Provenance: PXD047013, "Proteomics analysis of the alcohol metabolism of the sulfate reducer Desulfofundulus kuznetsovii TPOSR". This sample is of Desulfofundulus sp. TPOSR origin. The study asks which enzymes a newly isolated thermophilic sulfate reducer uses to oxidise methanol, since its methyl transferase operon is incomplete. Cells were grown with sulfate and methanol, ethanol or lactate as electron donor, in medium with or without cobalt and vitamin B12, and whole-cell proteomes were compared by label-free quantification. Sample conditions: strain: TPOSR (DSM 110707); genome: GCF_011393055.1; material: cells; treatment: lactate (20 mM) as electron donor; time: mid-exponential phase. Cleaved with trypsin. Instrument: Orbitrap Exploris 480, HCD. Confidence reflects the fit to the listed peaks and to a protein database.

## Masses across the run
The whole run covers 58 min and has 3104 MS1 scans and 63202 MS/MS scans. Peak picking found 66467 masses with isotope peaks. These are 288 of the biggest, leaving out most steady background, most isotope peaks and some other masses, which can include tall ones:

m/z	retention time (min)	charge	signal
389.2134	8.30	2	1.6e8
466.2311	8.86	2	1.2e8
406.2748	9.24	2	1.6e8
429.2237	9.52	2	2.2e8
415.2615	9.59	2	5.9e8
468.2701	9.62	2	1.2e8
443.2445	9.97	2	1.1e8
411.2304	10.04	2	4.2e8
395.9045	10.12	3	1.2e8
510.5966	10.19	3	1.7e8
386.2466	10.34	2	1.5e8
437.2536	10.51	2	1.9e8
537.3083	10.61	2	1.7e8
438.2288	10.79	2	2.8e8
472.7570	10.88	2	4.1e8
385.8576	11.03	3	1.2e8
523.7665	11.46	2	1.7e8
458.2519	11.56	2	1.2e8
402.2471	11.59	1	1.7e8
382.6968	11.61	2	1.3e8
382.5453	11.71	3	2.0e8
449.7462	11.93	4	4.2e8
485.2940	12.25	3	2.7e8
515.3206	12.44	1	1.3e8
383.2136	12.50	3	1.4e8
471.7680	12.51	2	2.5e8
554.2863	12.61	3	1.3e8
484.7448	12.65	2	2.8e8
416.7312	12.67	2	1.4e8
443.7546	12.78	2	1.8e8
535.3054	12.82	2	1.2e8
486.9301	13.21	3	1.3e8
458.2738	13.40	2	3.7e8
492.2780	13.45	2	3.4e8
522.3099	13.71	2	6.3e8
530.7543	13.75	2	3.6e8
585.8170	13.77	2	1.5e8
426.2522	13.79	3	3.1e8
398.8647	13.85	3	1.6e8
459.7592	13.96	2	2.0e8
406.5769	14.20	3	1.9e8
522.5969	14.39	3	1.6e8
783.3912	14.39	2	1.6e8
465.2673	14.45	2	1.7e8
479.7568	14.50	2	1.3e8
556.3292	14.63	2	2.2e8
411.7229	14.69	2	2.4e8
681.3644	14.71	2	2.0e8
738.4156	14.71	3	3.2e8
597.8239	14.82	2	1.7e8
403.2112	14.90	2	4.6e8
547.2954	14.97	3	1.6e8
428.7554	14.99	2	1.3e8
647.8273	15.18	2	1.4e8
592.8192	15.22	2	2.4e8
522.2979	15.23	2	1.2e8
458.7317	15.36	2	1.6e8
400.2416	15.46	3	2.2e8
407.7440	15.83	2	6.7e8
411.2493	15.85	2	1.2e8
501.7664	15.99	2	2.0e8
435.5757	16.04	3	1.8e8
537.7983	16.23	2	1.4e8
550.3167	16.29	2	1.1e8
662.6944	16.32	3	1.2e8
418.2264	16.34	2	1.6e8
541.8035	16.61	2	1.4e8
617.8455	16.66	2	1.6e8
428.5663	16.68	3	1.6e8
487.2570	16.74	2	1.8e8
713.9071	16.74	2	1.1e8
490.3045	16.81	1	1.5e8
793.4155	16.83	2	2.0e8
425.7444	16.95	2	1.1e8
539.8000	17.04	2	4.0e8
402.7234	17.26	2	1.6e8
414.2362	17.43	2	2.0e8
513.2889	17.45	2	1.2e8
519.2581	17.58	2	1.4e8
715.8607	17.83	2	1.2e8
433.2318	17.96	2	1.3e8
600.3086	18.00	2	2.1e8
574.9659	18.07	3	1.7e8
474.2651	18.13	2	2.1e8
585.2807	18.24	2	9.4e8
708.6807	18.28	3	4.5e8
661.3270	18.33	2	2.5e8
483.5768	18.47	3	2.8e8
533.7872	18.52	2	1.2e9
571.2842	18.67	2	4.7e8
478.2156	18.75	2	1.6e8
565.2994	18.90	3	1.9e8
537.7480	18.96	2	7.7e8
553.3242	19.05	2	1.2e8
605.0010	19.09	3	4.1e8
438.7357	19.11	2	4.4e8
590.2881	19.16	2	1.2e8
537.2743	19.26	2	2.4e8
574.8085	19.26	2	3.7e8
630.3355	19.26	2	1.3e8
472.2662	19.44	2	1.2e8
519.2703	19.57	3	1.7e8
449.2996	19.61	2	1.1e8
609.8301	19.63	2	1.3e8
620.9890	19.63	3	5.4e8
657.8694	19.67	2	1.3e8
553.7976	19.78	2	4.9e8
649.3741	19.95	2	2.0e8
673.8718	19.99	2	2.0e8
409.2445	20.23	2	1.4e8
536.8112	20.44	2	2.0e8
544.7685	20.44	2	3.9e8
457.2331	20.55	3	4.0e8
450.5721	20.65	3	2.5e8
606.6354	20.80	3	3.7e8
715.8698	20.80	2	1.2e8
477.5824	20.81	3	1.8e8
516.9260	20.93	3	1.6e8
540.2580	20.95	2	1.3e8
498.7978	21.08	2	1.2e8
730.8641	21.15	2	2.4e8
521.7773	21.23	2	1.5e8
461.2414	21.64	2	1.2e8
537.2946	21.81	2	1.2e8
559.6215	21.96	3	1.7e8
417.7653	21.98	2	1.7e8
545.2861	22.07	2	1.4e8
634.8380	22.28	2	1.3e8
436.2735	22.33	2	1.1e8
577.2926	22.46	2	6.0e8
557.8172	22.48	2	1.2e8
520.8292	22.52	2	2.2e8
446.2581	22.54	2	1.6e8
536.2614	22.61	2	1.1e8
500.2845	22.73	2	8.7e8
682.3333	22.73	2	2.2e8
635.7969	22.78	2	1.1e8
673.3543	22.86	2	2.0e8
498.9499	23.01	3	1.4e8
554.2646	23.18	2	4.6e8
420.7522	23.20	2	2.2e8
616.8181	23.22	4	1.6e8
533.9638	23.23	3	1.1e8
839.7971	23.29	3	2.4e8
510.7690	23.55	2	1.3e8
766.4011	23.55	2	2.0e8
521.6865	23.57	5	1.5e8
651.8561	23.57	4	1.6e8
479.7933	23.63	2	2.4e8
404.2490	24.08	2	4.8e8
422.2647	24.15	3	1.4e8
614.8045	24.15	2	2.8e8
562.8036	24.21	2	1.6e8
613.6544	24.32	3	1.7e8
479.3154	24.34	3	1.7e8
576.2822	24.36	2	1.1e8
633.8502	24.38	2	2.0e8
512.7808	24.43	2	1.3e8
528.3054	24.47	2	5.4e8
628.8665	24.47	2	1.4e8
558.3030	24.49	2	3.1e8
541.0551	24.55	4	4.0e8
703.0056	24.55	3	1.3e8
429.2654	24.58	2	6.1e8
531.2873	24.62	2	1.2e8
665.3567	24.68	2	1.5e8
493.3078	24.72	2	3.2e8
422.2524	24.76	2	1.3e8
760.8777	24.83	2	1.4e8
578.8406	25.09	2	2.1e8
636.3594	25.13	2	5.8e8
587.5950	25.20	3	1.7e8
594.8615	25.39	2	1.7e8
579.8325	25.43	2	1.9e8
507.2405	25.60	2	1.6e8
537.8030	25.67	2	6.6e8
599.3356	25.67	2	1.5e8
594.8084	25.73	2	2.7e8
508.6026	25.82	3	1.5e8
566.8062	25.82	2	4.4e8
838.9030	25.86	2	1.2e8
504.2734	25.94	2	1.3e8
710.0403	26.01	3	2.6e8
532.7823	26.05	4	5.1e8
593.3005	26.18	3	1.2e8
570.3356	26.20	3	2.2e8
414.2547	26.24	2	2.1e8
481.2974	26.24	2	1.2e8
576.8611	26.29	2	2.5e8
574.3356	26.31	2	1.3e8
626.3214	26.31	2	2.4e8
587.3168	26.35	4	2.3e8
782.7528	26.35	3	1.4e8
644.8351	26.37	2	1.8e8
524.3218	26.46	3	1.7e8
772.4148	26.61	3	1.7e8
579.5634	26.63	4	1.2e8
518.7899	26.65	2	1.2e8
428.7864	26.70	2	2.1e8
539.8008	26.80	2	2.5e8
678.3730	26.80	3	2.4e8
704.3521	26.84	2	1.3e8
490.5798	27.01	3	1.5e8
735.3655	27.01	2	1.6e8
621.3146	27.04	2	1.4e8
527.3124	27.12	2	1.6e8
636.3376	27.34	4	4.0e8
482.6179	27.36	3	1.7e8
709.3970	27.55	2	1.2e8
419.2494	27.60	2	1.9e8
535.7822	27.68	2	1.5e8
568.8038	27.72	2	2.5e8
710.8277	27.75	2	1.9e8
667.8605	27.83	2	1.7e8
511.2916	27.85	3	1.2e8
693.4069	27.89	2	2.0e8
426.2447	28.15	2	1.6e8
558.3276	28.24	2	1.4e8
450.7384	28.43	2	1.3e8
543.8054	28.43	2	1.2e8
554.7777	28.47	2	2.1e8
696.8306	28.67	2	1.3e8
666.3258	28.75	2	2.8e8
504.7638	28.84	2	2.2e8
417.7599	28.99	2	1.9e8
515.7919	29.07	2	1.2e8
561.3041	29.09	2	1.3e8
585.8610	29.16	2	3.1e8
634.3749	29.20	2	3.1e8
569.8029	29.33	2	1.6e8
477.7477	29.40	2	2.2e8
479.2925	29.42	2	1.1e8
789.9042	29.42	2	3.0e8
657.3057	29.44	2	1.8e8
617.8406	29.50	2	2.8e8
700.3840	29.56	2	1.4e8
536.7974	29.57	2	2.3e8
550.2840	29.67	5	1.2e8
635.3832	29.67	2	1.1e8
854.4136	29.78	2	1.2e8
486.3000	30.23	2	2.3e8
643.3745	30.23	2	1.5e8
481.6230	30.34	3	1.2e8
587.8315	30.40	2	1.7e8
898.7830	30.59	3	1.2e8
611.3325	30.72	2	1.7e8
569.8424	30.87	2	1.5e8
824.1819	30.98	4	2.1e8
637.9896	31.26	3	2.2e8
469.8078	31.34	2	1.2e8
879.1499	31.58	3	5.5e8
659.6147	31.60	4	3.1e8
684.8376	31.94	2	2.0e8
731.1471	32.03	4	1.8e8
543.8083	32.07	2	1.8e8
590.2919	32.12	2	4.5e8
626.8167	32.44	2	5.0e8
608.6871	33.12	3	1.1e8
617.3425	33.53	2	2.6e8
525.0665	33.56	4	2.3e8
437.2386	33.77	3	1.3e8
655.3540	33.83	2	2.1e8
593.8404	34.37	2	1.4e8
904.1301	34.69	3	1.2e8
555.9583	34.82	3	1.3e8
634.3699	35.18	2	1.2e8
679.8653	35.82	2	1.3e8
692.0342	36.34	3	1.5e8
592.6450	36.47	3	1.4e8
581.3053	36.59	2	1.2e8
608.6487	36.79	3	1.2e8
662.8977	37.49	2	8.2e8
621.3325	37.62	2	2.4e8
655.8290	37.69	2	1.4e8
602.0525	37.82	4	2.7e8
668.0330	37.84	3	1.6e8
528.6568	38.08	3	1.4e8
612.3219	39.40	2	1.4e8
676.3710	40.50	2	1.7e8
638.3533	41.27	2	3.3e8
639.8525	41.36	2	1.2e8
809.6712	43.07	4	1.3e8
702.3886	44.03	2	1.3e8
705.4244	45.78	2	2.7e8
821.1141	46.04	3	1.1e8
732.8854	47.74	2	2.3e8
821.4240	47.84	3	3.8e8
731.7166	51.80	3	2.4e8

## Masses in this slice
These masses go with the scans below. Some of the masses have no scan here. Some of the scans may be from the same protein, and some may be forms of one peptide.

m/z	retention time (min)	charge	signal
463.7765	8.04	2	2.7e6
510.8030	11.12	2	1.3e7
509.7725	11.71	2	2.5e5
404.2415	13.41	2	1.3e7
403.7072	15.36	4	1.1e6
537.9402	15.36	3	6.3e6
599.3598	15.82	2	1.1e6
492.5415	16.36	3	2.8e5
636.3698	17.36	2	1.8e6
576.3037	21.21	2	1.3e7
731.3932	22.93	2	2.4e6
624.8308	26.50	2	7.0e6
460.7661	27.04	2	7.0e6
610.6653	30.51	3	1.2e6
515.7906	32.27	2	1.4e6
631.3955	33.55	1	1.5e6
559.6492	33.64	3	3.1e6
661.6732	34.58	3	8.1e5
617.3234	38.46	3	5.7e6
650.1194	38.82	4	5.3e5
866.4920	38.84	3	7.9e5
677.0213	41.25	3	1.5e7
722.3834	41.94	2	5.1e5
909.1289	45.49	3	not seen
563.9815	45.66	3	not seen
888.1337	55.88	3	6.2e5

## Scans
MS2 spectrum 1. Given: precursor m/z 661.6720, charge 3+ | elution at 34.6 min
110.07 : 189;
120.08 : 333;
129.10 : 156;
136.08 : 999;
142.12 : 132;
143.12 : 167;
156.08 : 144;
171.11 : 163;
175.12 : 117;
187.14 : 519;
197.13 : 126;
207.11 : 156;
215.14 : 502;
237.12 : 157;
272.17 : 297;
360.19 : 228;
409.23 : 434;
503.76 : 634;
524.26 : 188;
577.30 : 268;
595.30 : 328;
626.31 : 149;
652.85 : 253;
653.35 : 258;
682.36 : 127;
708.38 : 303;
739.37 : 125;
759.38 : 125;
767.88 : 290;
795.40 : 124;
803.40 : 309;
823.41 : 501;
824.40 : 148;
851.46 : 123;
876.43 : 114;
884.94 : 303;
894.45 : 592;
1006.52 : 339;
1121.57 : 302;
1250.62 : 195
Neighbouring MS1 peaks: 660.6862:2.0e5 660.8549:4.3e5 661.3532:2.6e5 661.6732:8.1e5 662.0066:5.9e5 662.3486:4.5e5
Peak annotations:
mz,ion
175.12,y1
272.17,y2
409.23,y3
524.26,y4
595.30,y5
708.38,y6
823.41,y7
894.45,y8
1121.57,y10
1250.62,y11
682.36,y12++
739.37,y13++
767.88,y14++
803.40,y15++
884.94,y16++
215.14,b2
577.30,y5-H2O
876.43,y8-H2O
759.38,y14-NH3++
197.13,b2-H2O
360.19,b3-H2O
187.14,a2
110.07,Imm-H
136.08,Imm-Y
Peptide candidates:
  LTYAGNLENLADLADHPR, probability 99%

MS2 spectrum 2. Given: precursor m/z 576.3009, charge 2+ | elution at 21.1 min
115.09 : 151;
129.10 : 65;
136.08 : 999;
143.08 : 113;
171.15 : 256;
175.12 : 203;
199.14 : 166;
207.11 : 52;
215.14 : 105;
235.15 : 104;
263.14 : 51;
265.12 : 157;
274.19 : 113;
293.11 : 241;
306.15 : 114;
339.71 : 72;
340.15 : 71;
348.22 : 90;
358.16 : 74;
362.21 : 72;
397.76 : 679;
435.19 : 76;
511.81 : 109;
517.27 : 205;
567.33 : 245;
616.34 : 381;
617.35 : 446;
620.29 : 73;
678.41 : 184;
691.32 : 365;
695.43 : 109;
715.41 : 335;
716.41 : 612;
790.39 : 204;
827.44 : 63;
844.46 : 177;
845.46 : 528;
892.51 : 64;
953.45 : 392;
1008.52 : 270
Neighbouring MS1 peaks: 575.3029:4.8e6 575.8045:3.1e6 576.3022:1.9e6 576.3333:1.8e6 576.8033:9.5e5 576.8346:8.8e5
Peak annotations:
mz,ion
175.12,y1
620.29,y5
691.32,y6
790.39,y7
953.45,y8
199.14,b2
362.21,b3
171.15,a2
136.08,Imm-Y
Peptide candidates:
  VVYVAMNAER, probability 99%

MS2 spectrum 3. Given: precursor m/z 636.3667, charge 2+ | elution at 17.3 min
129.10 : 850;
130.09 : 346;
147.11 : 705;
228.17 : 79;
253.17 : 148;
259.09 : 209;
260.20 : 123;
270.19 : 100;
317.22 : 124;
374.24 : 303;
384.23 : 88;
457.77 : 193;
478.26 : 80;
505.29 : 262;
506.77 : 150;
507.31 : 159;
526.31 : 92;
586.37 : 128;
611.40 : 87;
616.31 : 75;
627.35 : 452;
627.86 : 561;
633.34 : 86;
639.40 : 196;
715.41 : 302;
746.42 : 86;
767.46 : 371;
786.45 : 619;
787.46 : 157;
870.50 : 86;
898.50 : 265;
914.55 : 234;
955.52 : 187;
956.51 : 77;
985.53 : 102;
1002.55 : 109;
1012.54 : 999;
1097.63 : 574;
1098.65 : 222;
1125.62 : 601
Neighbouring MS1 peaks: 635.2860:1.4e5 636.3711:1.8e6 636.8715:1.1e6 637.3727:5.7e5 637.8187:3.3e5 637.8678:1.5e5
Peak annotations:
mz,ion
147.11,y1
260.20,y2
317.22,y3
374.24,y4
505.29,y5
633.34,y6
746.42,y7
1002.55,y9
270.19,b2
526.31,b4
639.40,b5
767.46,b6
384.23,b6++
898.50,b7
955.52,b8
478.26,b8++
1012.54,b9
506.77,b9++
1125.62,b10
129.10,y1-H2O
130.09,y1-NH3
616.31,y6-NH3
253.17,b2-NH3
611.40,a5
870.50,a7
1097.63,a10
627.86,precursor-NH3++
Peptide candidates:
  IRQQLQMGGIK, probability 99%
Further peaks fit a co-eluting peptide: EEVKAEVAQLR (2+, m/z 636.36): b2 259.09, y5 586.37, y6 715.41, y7 786.45, y8 914.55

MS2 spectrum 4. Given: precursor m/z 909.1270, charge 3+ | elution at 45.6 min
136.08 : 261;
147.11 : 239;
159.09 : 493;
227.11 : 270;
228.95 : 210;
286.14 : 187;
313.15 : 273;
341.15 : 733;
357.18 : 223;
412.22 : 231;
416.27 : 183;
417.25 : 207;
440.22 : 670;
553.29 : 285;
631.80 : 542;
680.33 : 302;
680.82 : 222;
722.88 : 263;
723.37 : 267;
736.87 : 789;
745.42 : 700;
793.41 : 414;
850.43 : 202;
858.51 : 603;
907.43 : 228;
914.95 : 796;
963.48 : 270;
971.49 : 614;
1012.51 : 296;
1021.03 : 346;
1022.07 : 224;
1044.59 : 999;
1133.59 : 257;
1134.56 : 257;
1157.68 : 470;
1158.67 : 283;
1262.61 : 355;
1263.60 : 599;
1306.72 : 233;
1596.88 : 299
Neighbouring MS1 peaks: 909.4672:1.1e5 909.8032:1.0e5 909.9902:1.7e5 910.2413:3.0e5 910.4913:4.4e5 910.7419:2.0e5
Peak annotations: -
Peptide candidates: no confident match

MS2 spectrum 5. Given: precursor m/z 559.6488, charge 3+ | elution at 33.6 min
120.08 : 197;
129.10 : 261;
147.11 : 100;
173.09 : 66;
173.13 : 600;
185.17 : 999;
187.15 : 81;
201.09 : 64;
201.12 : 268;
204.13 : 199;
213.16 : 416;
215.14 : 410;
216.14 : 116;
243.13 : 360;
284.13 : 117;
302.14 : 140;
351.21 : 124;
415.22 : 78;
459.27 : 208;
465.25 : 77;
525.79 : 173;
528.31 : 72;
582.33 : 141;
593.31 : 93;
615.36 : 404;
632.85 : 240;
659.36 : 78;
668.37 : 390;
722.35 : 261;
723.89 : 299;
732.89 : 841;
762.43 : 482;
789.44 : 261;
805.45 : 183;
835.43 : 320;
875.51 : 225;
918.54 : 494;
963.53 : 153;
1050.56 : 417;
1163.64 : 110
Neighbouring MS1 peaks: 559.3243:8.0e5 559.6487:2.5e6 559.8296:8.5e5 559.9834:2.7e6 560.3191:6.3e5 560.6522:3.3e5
Peak annotations:
mz,ion
147.11,y1
204.13,y2
351.21,y3
465.25,y4
593.31,y5
722.35,y6
835.43,y7
963.53,y8
1050.56,y9
525.79,y9++
1163.64,y10
582.33,y10++
632.85,y11++
668.37,y12++
732.89,y13++
789.44,y14++
213.16,b2
129.10,y1-H2O
659.36,y12-H2O++
723.89,y13-H2O++
185.17,a2
173.09,AT internal
173.13,LS-CO internal
187.15,TL-CO internal
201.09,EA internal
201.12,LS internal
215.14,TL internal
216.14,SK internal
243.13,LE internal
284.13,EAT-H2O internal
302.14,EAT internal
415.22,LEAT internal
120.08,Imm-F
Peptide candidates:
  VLEATLSKIEQNFGK, probability 99%

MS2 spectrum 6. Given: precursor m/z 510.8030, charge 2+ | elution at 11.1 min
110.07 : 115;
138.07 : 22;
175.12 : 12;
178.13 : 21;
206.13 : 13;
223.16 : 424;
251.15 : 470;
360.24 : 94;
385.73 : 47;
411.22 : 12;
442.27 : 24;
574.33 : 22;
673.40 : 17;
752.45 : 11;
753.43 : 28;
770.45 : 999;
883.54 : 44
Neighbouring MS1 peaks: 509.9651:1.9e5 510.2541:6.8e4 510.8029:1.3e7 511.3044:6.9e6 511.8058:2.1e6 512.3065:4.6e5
Peak annotations:
mz,ion
175.12,y1
360.24,y3
574.33,y5
673.40,y6
770.45,y7
385.73,y7++
883.54,y8
442.27,y8++
251.15,b2
752.45,y7-H2O
753.43,y7-NH3
223.16,a2
411.22,PVVD internal
110.07,Imm-H
Peptide candidates:
  HLPVVDKGR, probability 99%

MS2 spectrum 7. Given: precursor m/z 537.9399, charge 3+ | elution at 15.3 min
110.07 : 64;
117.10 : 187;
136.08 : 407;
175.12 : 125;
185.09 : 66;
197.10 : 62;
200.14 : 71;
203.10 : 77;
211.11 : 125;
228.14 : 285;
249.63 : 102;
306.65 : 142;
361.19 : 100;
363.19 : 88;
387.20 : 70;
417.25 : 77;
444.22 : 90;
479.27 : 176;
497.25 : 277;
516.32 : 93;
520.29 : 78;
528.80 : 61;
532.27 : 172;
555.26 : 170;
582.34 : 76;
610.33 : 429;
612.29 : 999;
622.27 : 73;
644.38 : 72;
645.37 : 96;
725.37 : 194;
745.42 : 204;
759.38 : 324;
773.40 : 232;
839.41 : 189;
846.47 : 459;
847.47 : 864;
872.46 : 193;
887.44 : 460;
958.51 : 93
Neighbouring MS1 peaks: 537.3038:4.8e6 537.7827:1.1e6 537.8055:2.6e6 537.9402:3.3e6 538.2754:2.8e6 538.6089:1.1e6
Peak annotations:
mz,ion
175.12,y1
361.19,y3
249.63,y4++
555.26,y5
612.29,y6
306.65,y6++
725.37,y7
363.19,y7++
839.41,y8
228.14,b2
610.33,b6
773.40,b7
387.20,b7++
887.44,b8
444.22,b8++
211.11,b2-NH3
200.14,a2
532.27,precursor-NH3+++
110.07,Imm-H
136.08,Imm-Y
Peptide candidates:
  GK(+42.01)PGEVYNIGGHGER, probability 60%
  (+42.01)-GKPGEVYNIGGHGER, probability 30%
The doubt is over which residue is modified.

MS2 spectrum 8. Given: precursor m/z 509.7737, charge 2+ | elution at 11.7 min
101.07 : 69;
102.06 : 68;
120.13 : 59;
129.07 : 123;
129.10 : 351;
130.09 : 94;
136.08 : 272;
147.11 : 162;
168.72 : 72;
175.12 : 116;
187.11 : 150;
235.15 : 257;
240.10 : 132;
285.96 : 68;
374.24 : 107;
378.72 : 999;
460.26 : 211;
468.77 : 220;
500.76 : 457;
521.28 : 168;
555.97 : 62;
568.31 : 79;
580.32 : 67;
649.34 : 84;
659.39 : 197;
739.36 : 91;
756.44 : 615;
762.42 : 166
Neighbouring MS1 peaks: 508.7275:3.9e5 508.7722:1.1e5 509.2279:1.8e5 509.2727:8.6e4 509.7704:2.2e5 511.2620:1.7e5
Peak annotations:
mz,ion
147.11,y1
374.24,y4
521.28,y5
649.34,y6
762.42,y7
129.10,y1-H2O
130.09,y1-NH3
240.10,b2-NH3
101.07,a1
500.76,precursor-H2O++
Peptide candidates:
  QQLQM(+15.99)GGIK, probability 99%

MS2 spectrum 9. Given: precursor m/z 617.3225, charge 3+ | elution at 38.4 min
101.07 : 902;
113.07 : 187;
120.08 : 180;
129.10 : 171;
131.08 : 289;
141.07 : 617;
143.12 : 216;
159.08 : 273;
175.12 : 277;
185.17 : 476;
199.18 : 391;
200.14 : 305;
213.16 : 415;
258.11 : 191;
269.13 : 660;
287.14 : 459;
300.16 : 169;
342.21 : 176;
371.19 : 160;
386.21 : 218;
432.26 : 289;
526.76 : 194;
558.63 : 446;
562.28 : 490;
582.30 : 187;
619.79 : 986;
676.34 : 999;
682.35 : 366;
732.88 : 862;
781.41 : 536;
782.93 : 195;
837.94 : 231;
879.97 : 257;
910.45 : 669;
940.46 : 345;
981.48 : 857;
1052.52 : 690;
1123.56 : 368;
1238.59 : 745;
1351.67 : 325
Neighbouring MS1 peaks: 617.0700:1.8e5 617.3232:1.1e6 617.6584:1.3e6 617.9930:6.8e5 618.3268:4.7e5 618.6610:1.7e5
Peak annotations: -
Peptide candidates: unassigned

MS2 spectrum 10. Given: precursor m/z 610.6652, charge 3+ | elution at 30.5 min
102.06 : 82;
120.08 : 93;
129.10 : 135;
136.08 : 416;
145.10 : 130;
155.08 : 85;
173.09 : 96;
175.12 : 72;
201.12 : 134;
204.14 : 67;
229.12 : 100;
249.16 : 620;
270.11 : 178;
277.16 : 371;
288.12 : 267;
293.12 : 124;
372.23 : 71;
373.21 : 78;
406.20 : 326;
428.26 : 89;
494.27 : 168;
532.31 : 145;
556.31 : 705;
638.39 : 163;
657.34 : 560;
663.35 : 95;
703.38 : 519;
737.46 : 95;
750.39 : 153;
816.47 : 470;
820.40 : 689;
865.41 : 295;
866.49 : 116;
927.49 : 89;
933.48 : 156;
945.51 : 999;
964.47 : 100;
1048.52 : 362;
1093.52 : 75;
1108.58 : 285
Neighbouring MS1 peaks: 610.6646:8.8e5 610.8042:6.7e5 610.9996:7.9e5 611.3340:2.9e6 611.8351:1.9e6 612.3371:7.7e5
Peak annotations:
mz,ion
204.14,y2
532.31,y5
663.35,y6
750.39,y7
865.41,y8
964.47,y9
1093.52,y10
638.39,b6
737.46,b7
866.49,b8
129.10,y1-H2O
102.06,Imm-E
Peptide candidates:
  AKDIPLVEVDSMSQLGK, probability 90%
Further peaks fit a co-eluting peptide: ATDLYYTFAR (2+, m/z 610.80): b2 173.09, y1 175.12, b3 288.12, y4 494.27, y5 657.34, y6 820.40, y7 933.48, y8 1048.52

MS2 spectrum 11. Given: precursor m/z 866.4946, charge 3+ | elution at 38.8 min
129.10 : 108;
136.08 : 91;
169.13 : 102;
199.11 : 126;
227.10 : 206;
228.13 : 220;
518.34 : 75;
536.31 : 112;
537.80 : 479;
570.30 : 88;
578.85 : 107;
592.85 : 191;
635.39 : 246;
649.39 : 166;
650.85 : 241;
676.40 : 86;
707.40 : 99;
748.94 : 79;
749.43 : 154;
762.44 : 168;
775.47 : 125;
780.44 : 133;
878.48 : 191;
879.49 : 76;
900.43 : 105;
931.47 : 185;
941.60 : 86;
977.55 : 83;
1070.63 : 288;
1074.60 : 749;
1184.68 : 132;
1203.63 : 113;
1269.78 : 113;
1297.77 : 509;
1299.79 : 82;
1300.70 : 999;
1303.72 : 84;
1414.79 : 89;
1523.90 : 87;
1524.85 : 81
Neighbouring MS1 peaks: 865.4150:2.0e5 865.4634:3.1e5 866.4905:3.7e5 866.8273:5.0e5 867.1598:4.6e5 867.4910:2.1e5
Peak annotations:
mz,ion
749.43,y6
878.48,y7
977.55,y8
1074.60,y9
537.80,y9++
1203.63,y10
1300.70,y11
650.85,y11++
707.40,y12++
228.13,b2
570.30,b5
780.44,b7
536.31,b9++
1184.68,b10
592.85,b10++
1297.77,b11
649.39,b11++
762.44,b13++
1269.78,a11
199.11,PE-CO internal
227.10,PE internal
518.34,IKYL internal
136.08,Imm-Y
Peptide candidates:
  VQEGRPIKYLLPEPVEAYILNR, probability 99%

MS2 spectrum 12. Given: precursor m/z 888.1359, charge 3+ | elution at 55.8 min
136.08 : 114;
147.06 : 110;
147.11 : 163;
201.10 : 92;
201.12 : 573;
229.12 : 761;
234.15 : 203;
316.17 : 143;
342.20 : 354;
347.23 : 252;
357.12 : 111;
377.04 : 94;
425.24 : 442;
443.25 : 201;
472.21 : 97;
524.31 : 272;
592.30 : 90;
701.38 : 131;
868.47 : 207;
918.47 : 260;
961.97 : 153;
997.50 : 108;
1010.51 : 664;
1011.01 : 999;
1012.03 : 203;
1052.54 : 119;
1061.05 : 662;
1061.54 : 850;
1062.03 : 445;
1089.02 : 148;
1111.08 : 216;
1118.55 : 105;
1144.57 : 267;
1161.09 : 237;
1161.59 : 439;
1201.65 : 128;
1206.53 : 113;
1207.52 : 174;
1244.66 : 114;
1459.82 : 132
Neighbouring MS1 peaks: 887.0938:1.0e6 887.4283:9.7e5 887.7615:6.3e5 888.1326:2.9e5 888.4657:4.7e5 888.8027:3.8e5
Peak annotations: -
Peptide candidates: unidentified

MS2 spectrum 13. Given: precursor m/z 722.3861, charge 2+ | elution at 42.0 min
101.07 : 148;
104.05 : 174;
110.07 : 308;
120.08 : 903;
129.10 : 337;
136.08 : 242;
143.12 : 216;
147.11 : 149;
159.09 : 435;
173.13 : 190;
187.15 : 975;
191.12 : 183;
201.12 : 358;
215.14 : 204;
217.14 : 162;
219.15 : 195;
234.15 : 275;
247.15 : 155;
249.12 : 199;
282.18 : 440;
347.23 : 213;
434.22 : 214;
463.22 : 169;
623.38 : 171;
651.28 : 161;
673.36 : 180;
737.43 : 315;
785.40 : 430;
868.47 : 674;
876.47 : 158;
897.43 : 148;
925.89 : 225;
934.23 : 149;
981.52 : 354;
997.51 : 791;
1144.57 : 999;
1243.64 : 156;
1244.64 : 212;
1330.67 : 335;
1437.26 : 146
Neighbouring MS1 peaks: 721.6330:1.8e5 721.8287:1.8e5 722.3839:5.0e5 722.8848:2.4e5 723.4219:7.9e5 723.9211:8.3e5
Peak annotations:
mz,ion
147.11,y1
234.15,y2
347.23,y3
623.38,y5
737.43,y6
868.47,y7
997.51,y8
1144.57,y9
1243.64,y10
1330.67,y11
201.12,b2
129.10,y1-H2O
282.18,b3-H2O
173.13,a2
219.15,VF-CO internal
247.15,VF internal
463.22,SVFE internal
104.05,Imm-M
120.08,Imm-F
136.08,Imm-Y
1244.64,y10 isotope
Peptide candidates:
  LSVFEMNYLLSK, probability 99%

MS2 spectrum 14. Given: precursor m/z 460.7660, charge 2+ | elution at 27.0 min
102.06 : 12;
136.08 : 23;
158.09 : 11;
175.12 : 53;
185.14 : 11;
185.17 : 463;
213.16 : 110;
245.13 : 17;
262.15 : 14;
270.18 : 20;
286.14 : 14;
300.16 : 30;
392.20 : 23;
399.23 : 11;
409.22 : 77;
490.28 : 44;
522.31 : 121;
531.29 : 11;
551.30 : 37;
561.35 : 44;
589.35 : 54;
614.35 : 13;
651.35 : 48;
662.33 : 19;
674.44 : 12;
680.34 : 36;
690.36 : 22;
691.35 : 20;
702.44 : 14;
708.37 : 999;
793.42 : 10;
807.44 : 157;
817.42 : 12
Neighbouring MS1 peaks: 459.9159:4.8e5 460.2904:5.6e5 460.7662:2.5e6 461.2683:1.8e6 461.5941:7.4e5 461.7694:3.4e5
Peak annotations:
mz,ion
175.12,y1
262.15,y2
409.22,y3
522.31,y4
651.35,y5
708.37,y6
807.44,y7
213.16,b2
270.18,b3
399.23,b4
158.09,y1-NH3
245.13,y2-NH3
392.20,y3-NH3
690.36,y6-H2O
185.17,a2
286.14,VGE internal
300.16,GEI internal
102.06,Imm-E
Peptide candidates:
  LVGEIFSR, probability 99%
Further peaks fit a co-eluting peptide: RIYGVLETQFR (3+, m/z 461.26): b4 490.28, y4 551.30, b5 589.35, y5 680.34, b6 702.44, y6 793.42

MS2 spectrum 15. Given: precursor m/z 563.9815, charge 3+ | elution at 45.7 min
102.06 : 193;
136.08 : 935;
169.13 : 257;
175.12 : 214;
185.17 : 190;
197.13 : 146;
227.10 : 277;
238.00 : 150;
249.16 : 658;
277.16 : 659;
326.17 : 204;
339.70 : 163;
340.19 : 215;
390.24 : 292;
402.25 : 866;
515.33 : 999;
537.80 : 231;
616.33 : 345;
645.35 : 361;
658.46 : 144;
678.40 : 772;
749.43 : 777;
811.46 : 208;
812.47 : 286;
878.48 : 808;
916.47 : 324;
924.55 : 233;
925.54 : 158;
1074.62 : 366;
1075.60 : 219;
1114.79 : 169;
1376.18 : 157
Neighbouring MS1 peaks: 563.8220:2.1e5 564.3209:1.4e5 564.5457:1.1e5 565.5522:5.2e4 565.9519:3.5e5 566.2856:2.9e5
Compared with scan 11, the neutral mass is about 907.54 Da lighter. Shared peaks include scan 11's y6, y7, y9 and y9++. Shifted by that mass: that scan's b11 to 390.24 (b3 here).
Peak annotations:
mz,ion
175.12,y1
402.25,y3
515.33,y4
678.40,y5
339.70,y5++
749.43,y6
878.48,y7
1074.62,y9
537.80,y9++
277.16,b2
390.24,b3
616.33,b5
812.47,b7
249.16,a2
169.13,PV-CO internal
197.13,PV internal
227.10,PE internal
326.17,EPV internal
102.06,Imm-E
136.08,Imm-Y
Peptide candidates:
  YLLPEPVEAYILNR, probability 99%

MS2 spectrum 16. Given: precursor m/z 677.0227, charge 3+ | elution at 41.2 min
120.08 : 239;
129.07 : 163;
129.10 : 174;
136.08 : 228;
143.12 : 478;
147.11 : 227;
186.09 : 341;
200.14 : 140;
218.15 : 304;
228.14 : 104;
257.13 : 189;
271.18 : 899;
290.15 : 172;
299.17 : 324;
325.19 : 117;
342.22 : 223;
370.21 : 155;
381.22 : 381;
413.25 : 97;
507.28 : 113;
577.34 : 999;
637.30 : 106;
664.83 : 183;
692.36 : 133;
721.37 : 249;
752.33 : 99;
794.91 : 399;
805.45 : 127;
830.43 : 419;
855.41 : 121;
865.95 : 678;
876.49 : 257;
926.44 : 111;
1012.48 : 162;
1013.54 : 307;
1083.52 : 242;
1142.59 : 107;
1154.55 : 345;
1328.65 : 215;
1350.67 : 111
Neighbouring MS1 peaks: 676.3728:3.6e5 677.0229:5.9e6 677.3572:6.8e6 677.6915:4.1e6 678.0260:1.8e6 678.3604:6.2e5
Peak annotations:
mz,ion
147.11,y1
218.15,y2
381.22,y3
577.34,y5
692.36,y6
805.45,y7
876.49,y8
1013.54,y9
507.28,y9++
1142.59,y10
1328.65,y12
664.83,y12++
721.37,y13++
794.91,y14++
830.43,y15++
865.95,y16++
129.07,b2
186.09,b3
299.17,b4
370.21,b5
129.10,y1-H2O
200.14,y2-H2O
271.18,a4
342.22,a5
228.14,GGI internal
290.15,AAF internal
120.08,Imm-F
136.08,Imm-Y
Peptide candidates:
  AGGIAAFIDAEHALDPVYAK, probability 99%

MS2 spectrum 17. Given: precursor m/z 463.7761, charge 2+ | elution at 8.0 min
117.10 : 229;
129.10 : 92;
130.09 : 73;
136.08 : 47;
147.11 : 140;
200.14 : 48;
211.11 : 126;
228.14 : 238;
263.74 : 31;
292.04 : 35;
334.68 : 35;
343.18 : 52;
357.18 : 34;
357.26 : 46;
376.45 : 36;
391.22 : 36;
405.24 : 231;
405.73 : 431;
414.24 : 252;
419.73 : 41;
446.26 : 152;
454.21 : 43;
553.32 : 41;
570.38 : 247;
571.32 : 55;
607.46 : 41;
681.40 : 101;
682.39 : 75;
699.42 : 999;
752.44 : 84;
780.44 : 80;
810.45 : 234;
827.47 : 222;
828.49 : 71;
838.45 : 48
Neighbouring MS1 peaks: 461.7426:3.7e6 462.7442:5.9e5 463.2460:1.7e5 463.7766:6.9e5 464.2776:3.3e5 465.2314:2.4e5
Peak annotations:
mz,ion
147.11,y1
357.26,y3
570.38,y5
699.42,y6
827.47,y7
414.24,y7++
228.14,b2
357.18,b3
780.44,b7
129.10,y1-H2O
130.09,y1-NH3
681.40,y6-H2O
682.39,y6-NH3
810.45,y7-NH3
405.24,y7-H2O++
405.73,y7-NH3++
211.11,b2-NH3
200.14,a2
752.44,a7
343.18,EGR internal
Peptide candidates:
  VQEGRPIK, probability 99%

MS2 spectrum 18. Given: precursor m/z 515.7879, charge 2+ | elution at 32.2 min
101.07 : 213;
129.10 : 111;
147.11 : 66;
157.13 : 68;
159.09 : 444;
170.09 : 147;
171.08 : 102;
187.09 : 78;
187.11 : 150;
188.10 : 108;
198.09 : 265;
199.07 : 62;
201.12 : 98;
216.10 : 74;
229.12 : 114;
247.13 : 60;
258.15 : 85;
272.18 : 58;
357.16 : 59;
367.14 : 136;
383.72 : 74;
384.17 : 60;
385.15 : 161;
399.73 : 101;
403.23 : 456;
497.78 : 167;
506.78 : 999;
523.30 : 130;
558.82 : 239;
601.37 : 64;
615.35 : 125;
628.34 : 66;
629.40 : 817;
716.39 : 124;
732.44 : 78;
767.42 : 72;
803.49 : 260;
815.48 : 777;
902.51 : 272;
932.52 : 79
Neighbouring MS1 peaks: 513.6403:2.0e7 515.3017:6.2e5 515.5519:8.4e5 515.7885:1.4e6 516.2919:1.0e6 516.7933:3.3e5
Peak annotations:
mz,ion
247.13,y2
403.23,y3
629.40,y5
815.48,y6
902.51,y7
216.10,b2
229.12,y2-H2O
399.73,y6-NH3++
198.09,b2-H2O
199.07,b2-NH3
384.17,b3-H2O
385.15,b3-NH3
767.42,b6-NH3
383.72,b6-H2O++
101.07,a1
188.10,a2
506.78,precursor-H2O++
159.09,Imm-W
Peptide candidates:
  QSWLIRVE, probability 99%

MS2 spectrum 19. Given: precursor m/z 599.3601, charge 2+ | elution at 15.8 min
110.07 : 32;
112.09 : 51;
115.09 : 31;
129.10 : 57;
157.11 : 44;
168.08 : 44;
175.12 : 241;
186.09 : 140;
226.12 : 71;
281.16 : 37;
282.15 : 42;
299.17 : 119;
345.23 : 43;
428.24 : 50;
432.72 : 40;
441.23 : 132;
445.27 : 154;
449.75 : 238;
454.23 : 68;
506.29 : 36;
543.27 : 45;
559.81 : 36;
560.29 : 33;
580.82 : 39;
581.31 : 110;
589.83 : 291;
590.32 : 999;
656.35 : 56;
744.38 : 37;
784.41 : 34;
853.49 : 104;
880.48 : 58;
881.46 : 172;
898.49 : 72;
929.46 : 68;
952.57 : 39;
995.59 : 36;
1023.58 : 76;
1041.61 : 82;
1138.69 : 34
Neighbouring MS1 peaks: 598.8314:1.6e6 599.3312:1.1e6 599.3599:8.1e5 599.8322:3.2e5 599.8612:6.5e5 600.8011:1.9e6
Peak annotations:
mz,ion
175.12,y1
345.23,y3
1041.61,y10
853.49,b8
952.57,b9
1023.58,b10
157.11,y1-H2O
112.09,Imm-R-NH3
Peptide candidates:
  RLVQVAGEVAR, probability 90%

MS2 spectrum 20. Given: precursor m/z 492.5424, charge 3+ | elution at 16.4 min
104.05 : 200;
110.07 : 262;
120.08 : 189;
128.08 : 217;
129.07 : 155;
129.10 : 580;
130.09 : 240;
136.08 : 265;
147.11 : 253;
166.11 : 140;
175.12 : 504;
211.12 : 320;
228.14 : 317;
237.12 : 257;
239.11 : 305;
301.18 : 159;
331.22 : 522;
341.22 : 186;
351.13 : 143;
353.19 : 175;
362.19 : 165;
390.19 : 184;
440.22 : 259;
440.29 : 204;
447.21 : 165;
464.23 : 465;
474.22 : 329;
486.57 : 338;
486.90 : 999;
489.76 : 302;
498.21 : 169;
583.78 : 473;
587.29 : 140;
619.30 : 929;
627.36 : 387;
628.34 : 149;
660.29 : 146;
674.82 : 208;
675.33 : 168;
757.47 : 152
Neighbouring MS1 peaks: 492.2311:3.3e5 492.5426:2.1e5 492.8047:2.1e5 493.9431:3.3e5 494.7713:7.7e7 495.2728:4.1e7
Peak annotations: -
Peptide candidates: no confident match

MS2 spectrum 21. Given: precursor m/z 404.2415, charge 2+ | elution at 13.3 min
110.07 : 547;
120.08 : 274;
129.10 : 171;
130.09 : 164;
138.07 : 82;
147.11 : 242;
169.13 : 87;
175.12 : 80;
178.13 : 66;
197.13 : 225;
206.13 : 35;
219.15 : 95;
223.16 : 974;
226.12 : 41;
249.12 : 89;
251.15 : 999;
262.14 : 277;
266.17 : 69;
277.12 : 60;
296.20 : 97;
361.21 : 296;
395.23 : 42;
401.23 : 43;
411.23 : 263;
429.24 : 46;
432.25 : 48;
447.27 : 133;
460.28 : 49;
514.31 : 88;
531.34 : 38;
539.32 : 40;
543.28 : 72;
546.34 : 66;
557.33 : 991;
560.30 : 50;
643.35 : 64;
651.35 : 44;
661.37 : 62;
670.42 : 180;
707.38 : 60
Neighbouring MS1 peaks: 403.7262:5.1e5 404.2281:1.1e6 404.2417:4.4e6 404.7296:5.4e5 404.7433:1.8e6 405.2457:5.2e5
Relative to scan 6, the neutral mass is about 213.12 Da lighter. Shared peaks include scan 6's b2. Moved by the same mass: that scan's y3 to 147.11 (y1 here), y5 to 361.21 (y3 here), y6 to 460.28 (y4 here), y7 to 557.33 (y5 here), y8 to 670.42 (y6 here).
Peak annotations:
mz,ion
147.11,y1
262.14,y2
361.21,y3
460.28,y4
557.33,y5
670.42,y6
251.15,b2
447.27,b4
546.34,b5
661.37,b6
129.10,y1-H2O
130.09,y1-NH3
539.32,y5-H2O
643.35,b6-H2O
223.16,a2
169.13,PV-CO internal
197.13,PV internal
296.20,PVV internal
411.23,PVVD internal
110.07,Imm-H
Peptide candidates:
  HLPVVDK, probability 99%

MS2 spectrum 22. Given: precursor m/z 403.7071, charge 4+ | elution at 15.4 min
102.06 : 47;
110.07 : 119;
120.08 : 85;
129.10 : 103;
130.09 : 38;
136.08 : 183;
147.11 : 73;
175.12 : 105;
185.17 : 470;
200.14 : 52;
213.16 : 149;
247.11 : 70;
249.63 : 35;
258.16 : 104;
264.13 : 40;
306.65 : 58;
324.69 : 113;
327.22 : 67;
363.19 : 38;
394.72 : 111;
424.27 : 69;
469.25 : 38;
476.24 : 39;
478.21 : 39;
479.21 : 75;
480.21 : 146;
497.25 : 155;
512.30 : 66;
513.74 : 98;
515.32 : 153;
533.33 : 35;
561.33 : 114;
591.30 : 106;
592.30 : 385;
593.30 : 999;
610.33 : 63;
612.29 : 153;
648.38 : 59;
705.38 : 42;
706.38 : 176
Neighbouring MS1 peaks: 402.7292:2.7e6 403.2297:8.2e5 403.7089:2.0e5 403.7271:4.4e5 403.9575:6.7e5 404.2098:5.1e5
Peak annotations:
mz,ion
175.12,y1
249.63,y4++
612.29,y6
306.65,y6++
363.19,y7++
610.33,b6
593.30,b6-NH3
200.14,a2
102.06,Imm-E
110.07,Imm-H
136.08,Imm-Y
Peptide candidates:
  GK(+42.01)PGEVYNIGGHGER, probability 35%

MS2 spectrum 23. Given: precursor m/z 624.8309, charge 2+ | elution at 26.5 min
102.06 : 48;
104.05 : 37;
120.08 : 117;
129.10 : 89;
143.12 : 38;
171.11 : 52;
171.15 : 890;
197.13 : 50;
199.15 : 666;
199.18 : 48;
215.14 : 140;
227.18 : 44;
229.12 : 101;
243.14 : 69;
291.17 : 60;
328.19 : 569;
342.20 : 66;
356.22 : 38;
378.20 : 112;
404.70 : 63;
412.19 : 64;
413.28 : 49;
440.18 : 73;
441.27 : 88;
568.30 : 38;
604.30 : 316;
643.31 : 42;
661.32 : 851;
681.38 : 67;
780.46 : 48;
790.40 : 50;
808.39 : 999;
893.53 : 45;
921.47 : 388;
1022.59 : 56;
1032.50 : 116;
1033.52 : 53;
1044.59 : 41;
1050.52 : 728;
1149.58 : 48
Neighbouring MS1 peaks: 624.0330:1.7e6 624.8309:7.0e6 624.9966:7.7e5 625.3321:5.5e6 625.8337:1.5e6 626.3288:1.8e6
Peak annotations:
mz,ion
291.17,y3
378.20,y4
604.30,y6
661.32,y7
808.39,y8
404.70,y8++
921.47,y9
1050.52,y10
1149.58,y11
199.15,b2
328.19,b3
441.27,b4
129.10,y1-H2O
643.31,y7-H2O
1032.50,y10-H2O
171.15,a2
413.28,a4
215.14,EI-CO internal
229.12,VE internal
243.14,EI internal
342.20,VEI internal
102.06,Imm-E
120.08,Imm-F
Peptide candidates:
  VVEIFGPESSGK, probability 99%

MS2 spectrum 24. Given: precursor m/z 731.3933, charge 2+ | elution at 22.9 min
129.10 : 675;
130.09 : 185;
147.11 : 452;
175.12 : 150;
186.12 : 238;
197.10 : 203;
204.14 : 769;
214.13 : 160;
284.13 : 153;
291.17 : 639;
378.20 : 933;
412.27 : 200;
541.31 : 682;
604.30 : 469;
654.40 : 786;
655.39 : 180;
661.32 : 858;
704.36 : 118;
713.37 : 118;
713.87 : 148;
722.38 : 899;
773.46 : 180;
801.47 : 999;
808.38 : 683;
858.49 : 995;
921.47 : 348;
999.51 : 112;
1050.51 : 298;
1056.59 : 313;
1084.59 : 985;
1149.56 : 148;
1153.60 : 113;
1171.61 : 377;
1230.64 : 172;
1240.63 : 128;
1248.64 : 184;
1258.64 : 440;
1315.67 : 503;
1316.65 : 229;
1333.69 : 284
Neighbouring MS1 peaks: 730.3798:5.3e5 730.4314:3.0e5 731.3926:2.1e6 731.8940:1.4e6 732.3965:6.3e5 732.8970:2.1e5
Relative to scan 23, the neutral mass is about 213.12 Da heavier. Recurring here: scan 23's y3, y4, y6, y7, y8, y9 and y10. Moved by the same mass: scan 23's b2 to 412.27 (b4 here), b3 to 541.31 (b5 here), b4 to 654.40 (b6 here).
Peak annotations:
mz,ion
147.11,y1
204.14,y2
291.17,y3
378.20,y4
604.30,y6
661.32,y7
808.38,y8
921.47,y9
1050.51,y10
1248.64,y12
214.13,b2
412.27,b4
541.31,b5
654.40,b6
801.47,b7
858.49,b8
1084.59,b10
1171.61,b11
1258.64,b12
1315.67,b13
129.10,y1-H2O
130.09,y1-NH3
186.12,y2-H2O
1230.64,y12-H2O
197.10,b2-NH3
1153.60,b11-H2O
1240.63,b12-H2O
1056.59,a10
722.38,precursor-H2O++
284.13,GPE internal
Peptide candidates:
  GRVVEIFGPESSGK, probability 99%

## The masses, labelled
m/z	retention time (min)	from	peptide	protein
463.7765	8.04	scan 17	VQEGRPIK	nadD
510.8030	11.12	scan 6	HLPVVDKGR	Acetoin utilization protein AcuB (A0A1M6KF41)
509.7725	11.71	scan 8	QQLQM(+15.99)GGIK	recA
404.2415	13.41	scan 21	HLPVVDK	Acetoin utilization protein AcuB (A0A1M6KF41)
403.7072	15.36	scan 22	GK(+42.01)PGEVYNIGGHGER (only a guess)	dTDP-glucose 4,6-dehydratase (A0A1M6EVK8), if the peptide is right
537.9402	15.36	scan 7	GK(+42.01)PGEVYNIGGHGER (site uncertain)	dTDP-glucose 4,6-dehydratase (A0A1M6EVK8)
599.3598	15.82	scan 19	RLVQVAGEVAR	CoA-binding domain-containing protein (A0A6N7ISN8)
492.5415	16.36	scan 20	not assigned	-
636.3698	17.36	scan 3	IRQQLQMGGIK	recA
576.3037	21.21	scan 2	VVYVAMNAER	Large subunit ribosomal protein L7A (A0A1M6LZF7)
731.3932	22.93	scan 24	GRVVEIFGPESSGK	recA
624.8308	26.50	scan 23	VVEIFGPESSGK	recA
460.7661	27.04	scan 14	LVGEIFSR	dTDP-glucose 4,6-dehydratase (A0A1M6EVK8)
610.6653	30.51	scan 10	AKDIPLVEVDSMSQLGK	Large subunit ribosomal protein L7A (A0A1M6LZF7)
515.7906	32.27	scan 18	QSWLIRVE	selD
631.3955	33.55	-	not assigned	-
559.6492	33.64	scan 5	VLEATLSKIEQNFGK	recA
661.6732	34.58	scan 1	LTYAGNLENLADLADHPR	dTDP-glucose 4,6-dehydratase (A0A1M6EVK8)
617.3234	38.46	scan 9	not assigned	-
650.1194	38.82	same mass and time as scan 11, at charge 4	VQEGRPIKYLLPEPVEAYILNR	nadD
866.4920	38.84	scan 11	VQEGRPIKYLLPEPVEAYILNR	nadD
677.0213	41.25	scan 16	AGGIAAFIDAEHALDPVYAK	recA
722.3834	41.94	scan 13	LSVFEMNYLLSK	Acetoin utilization protein AcuB (A0A1M6KF41)
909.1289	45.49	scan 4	not assigned	-
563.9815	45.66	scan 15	YLLPEPVEAYILNR	nadD
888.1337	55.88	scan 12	not assigned	-

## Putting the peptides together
- Scans 1, 7 and 14: 3 peptides of dTDP-glucose 4,6-dehydratase (SAMN02745219_01296, A0A1M6EVK8, Desulfofundulus thermosubterraneus). These scans cover residues 35-52, 65-72 and 246-260 of its 351 residues. Scan 22 may belong here too.
- Scans 2 and 10: 2 peptides of Large subunit ribosomal protein L7A (SAMN02745219_03276, A0A1M6LZF7, Desulfofundulus thermosubterraneus). These scans cover residues 45-54 and 66-82 of its 98 residues.
- Scans 3, 5, 8, 16, 23 and 24: 6 peptides of Protein RecA (recA, A0A1M6B8S5, Desulfofundulus thermosubterraneus). These scans cover residues 23-37, 73-86, 100-119 and 337-347 of its 358 residues.
- Scans 6, 13 and 21: 3 peptides of Acetoin utilization protein AcuB (SAMN02745219_02864, A0A1M6KF41, Desulfofundulus thermosubterraneus). These scans cover residues 34-42 and 63-74 of its 210 residues.
- Scans 11, 15 and 17: 3 peptides of Probable nicotinate-nucleotide adenylyltransferase (nadD, A0A1M6FHK6, Desulfofundulus thermosubterraneus). These scans cover residues 179-200 of its 204 residues.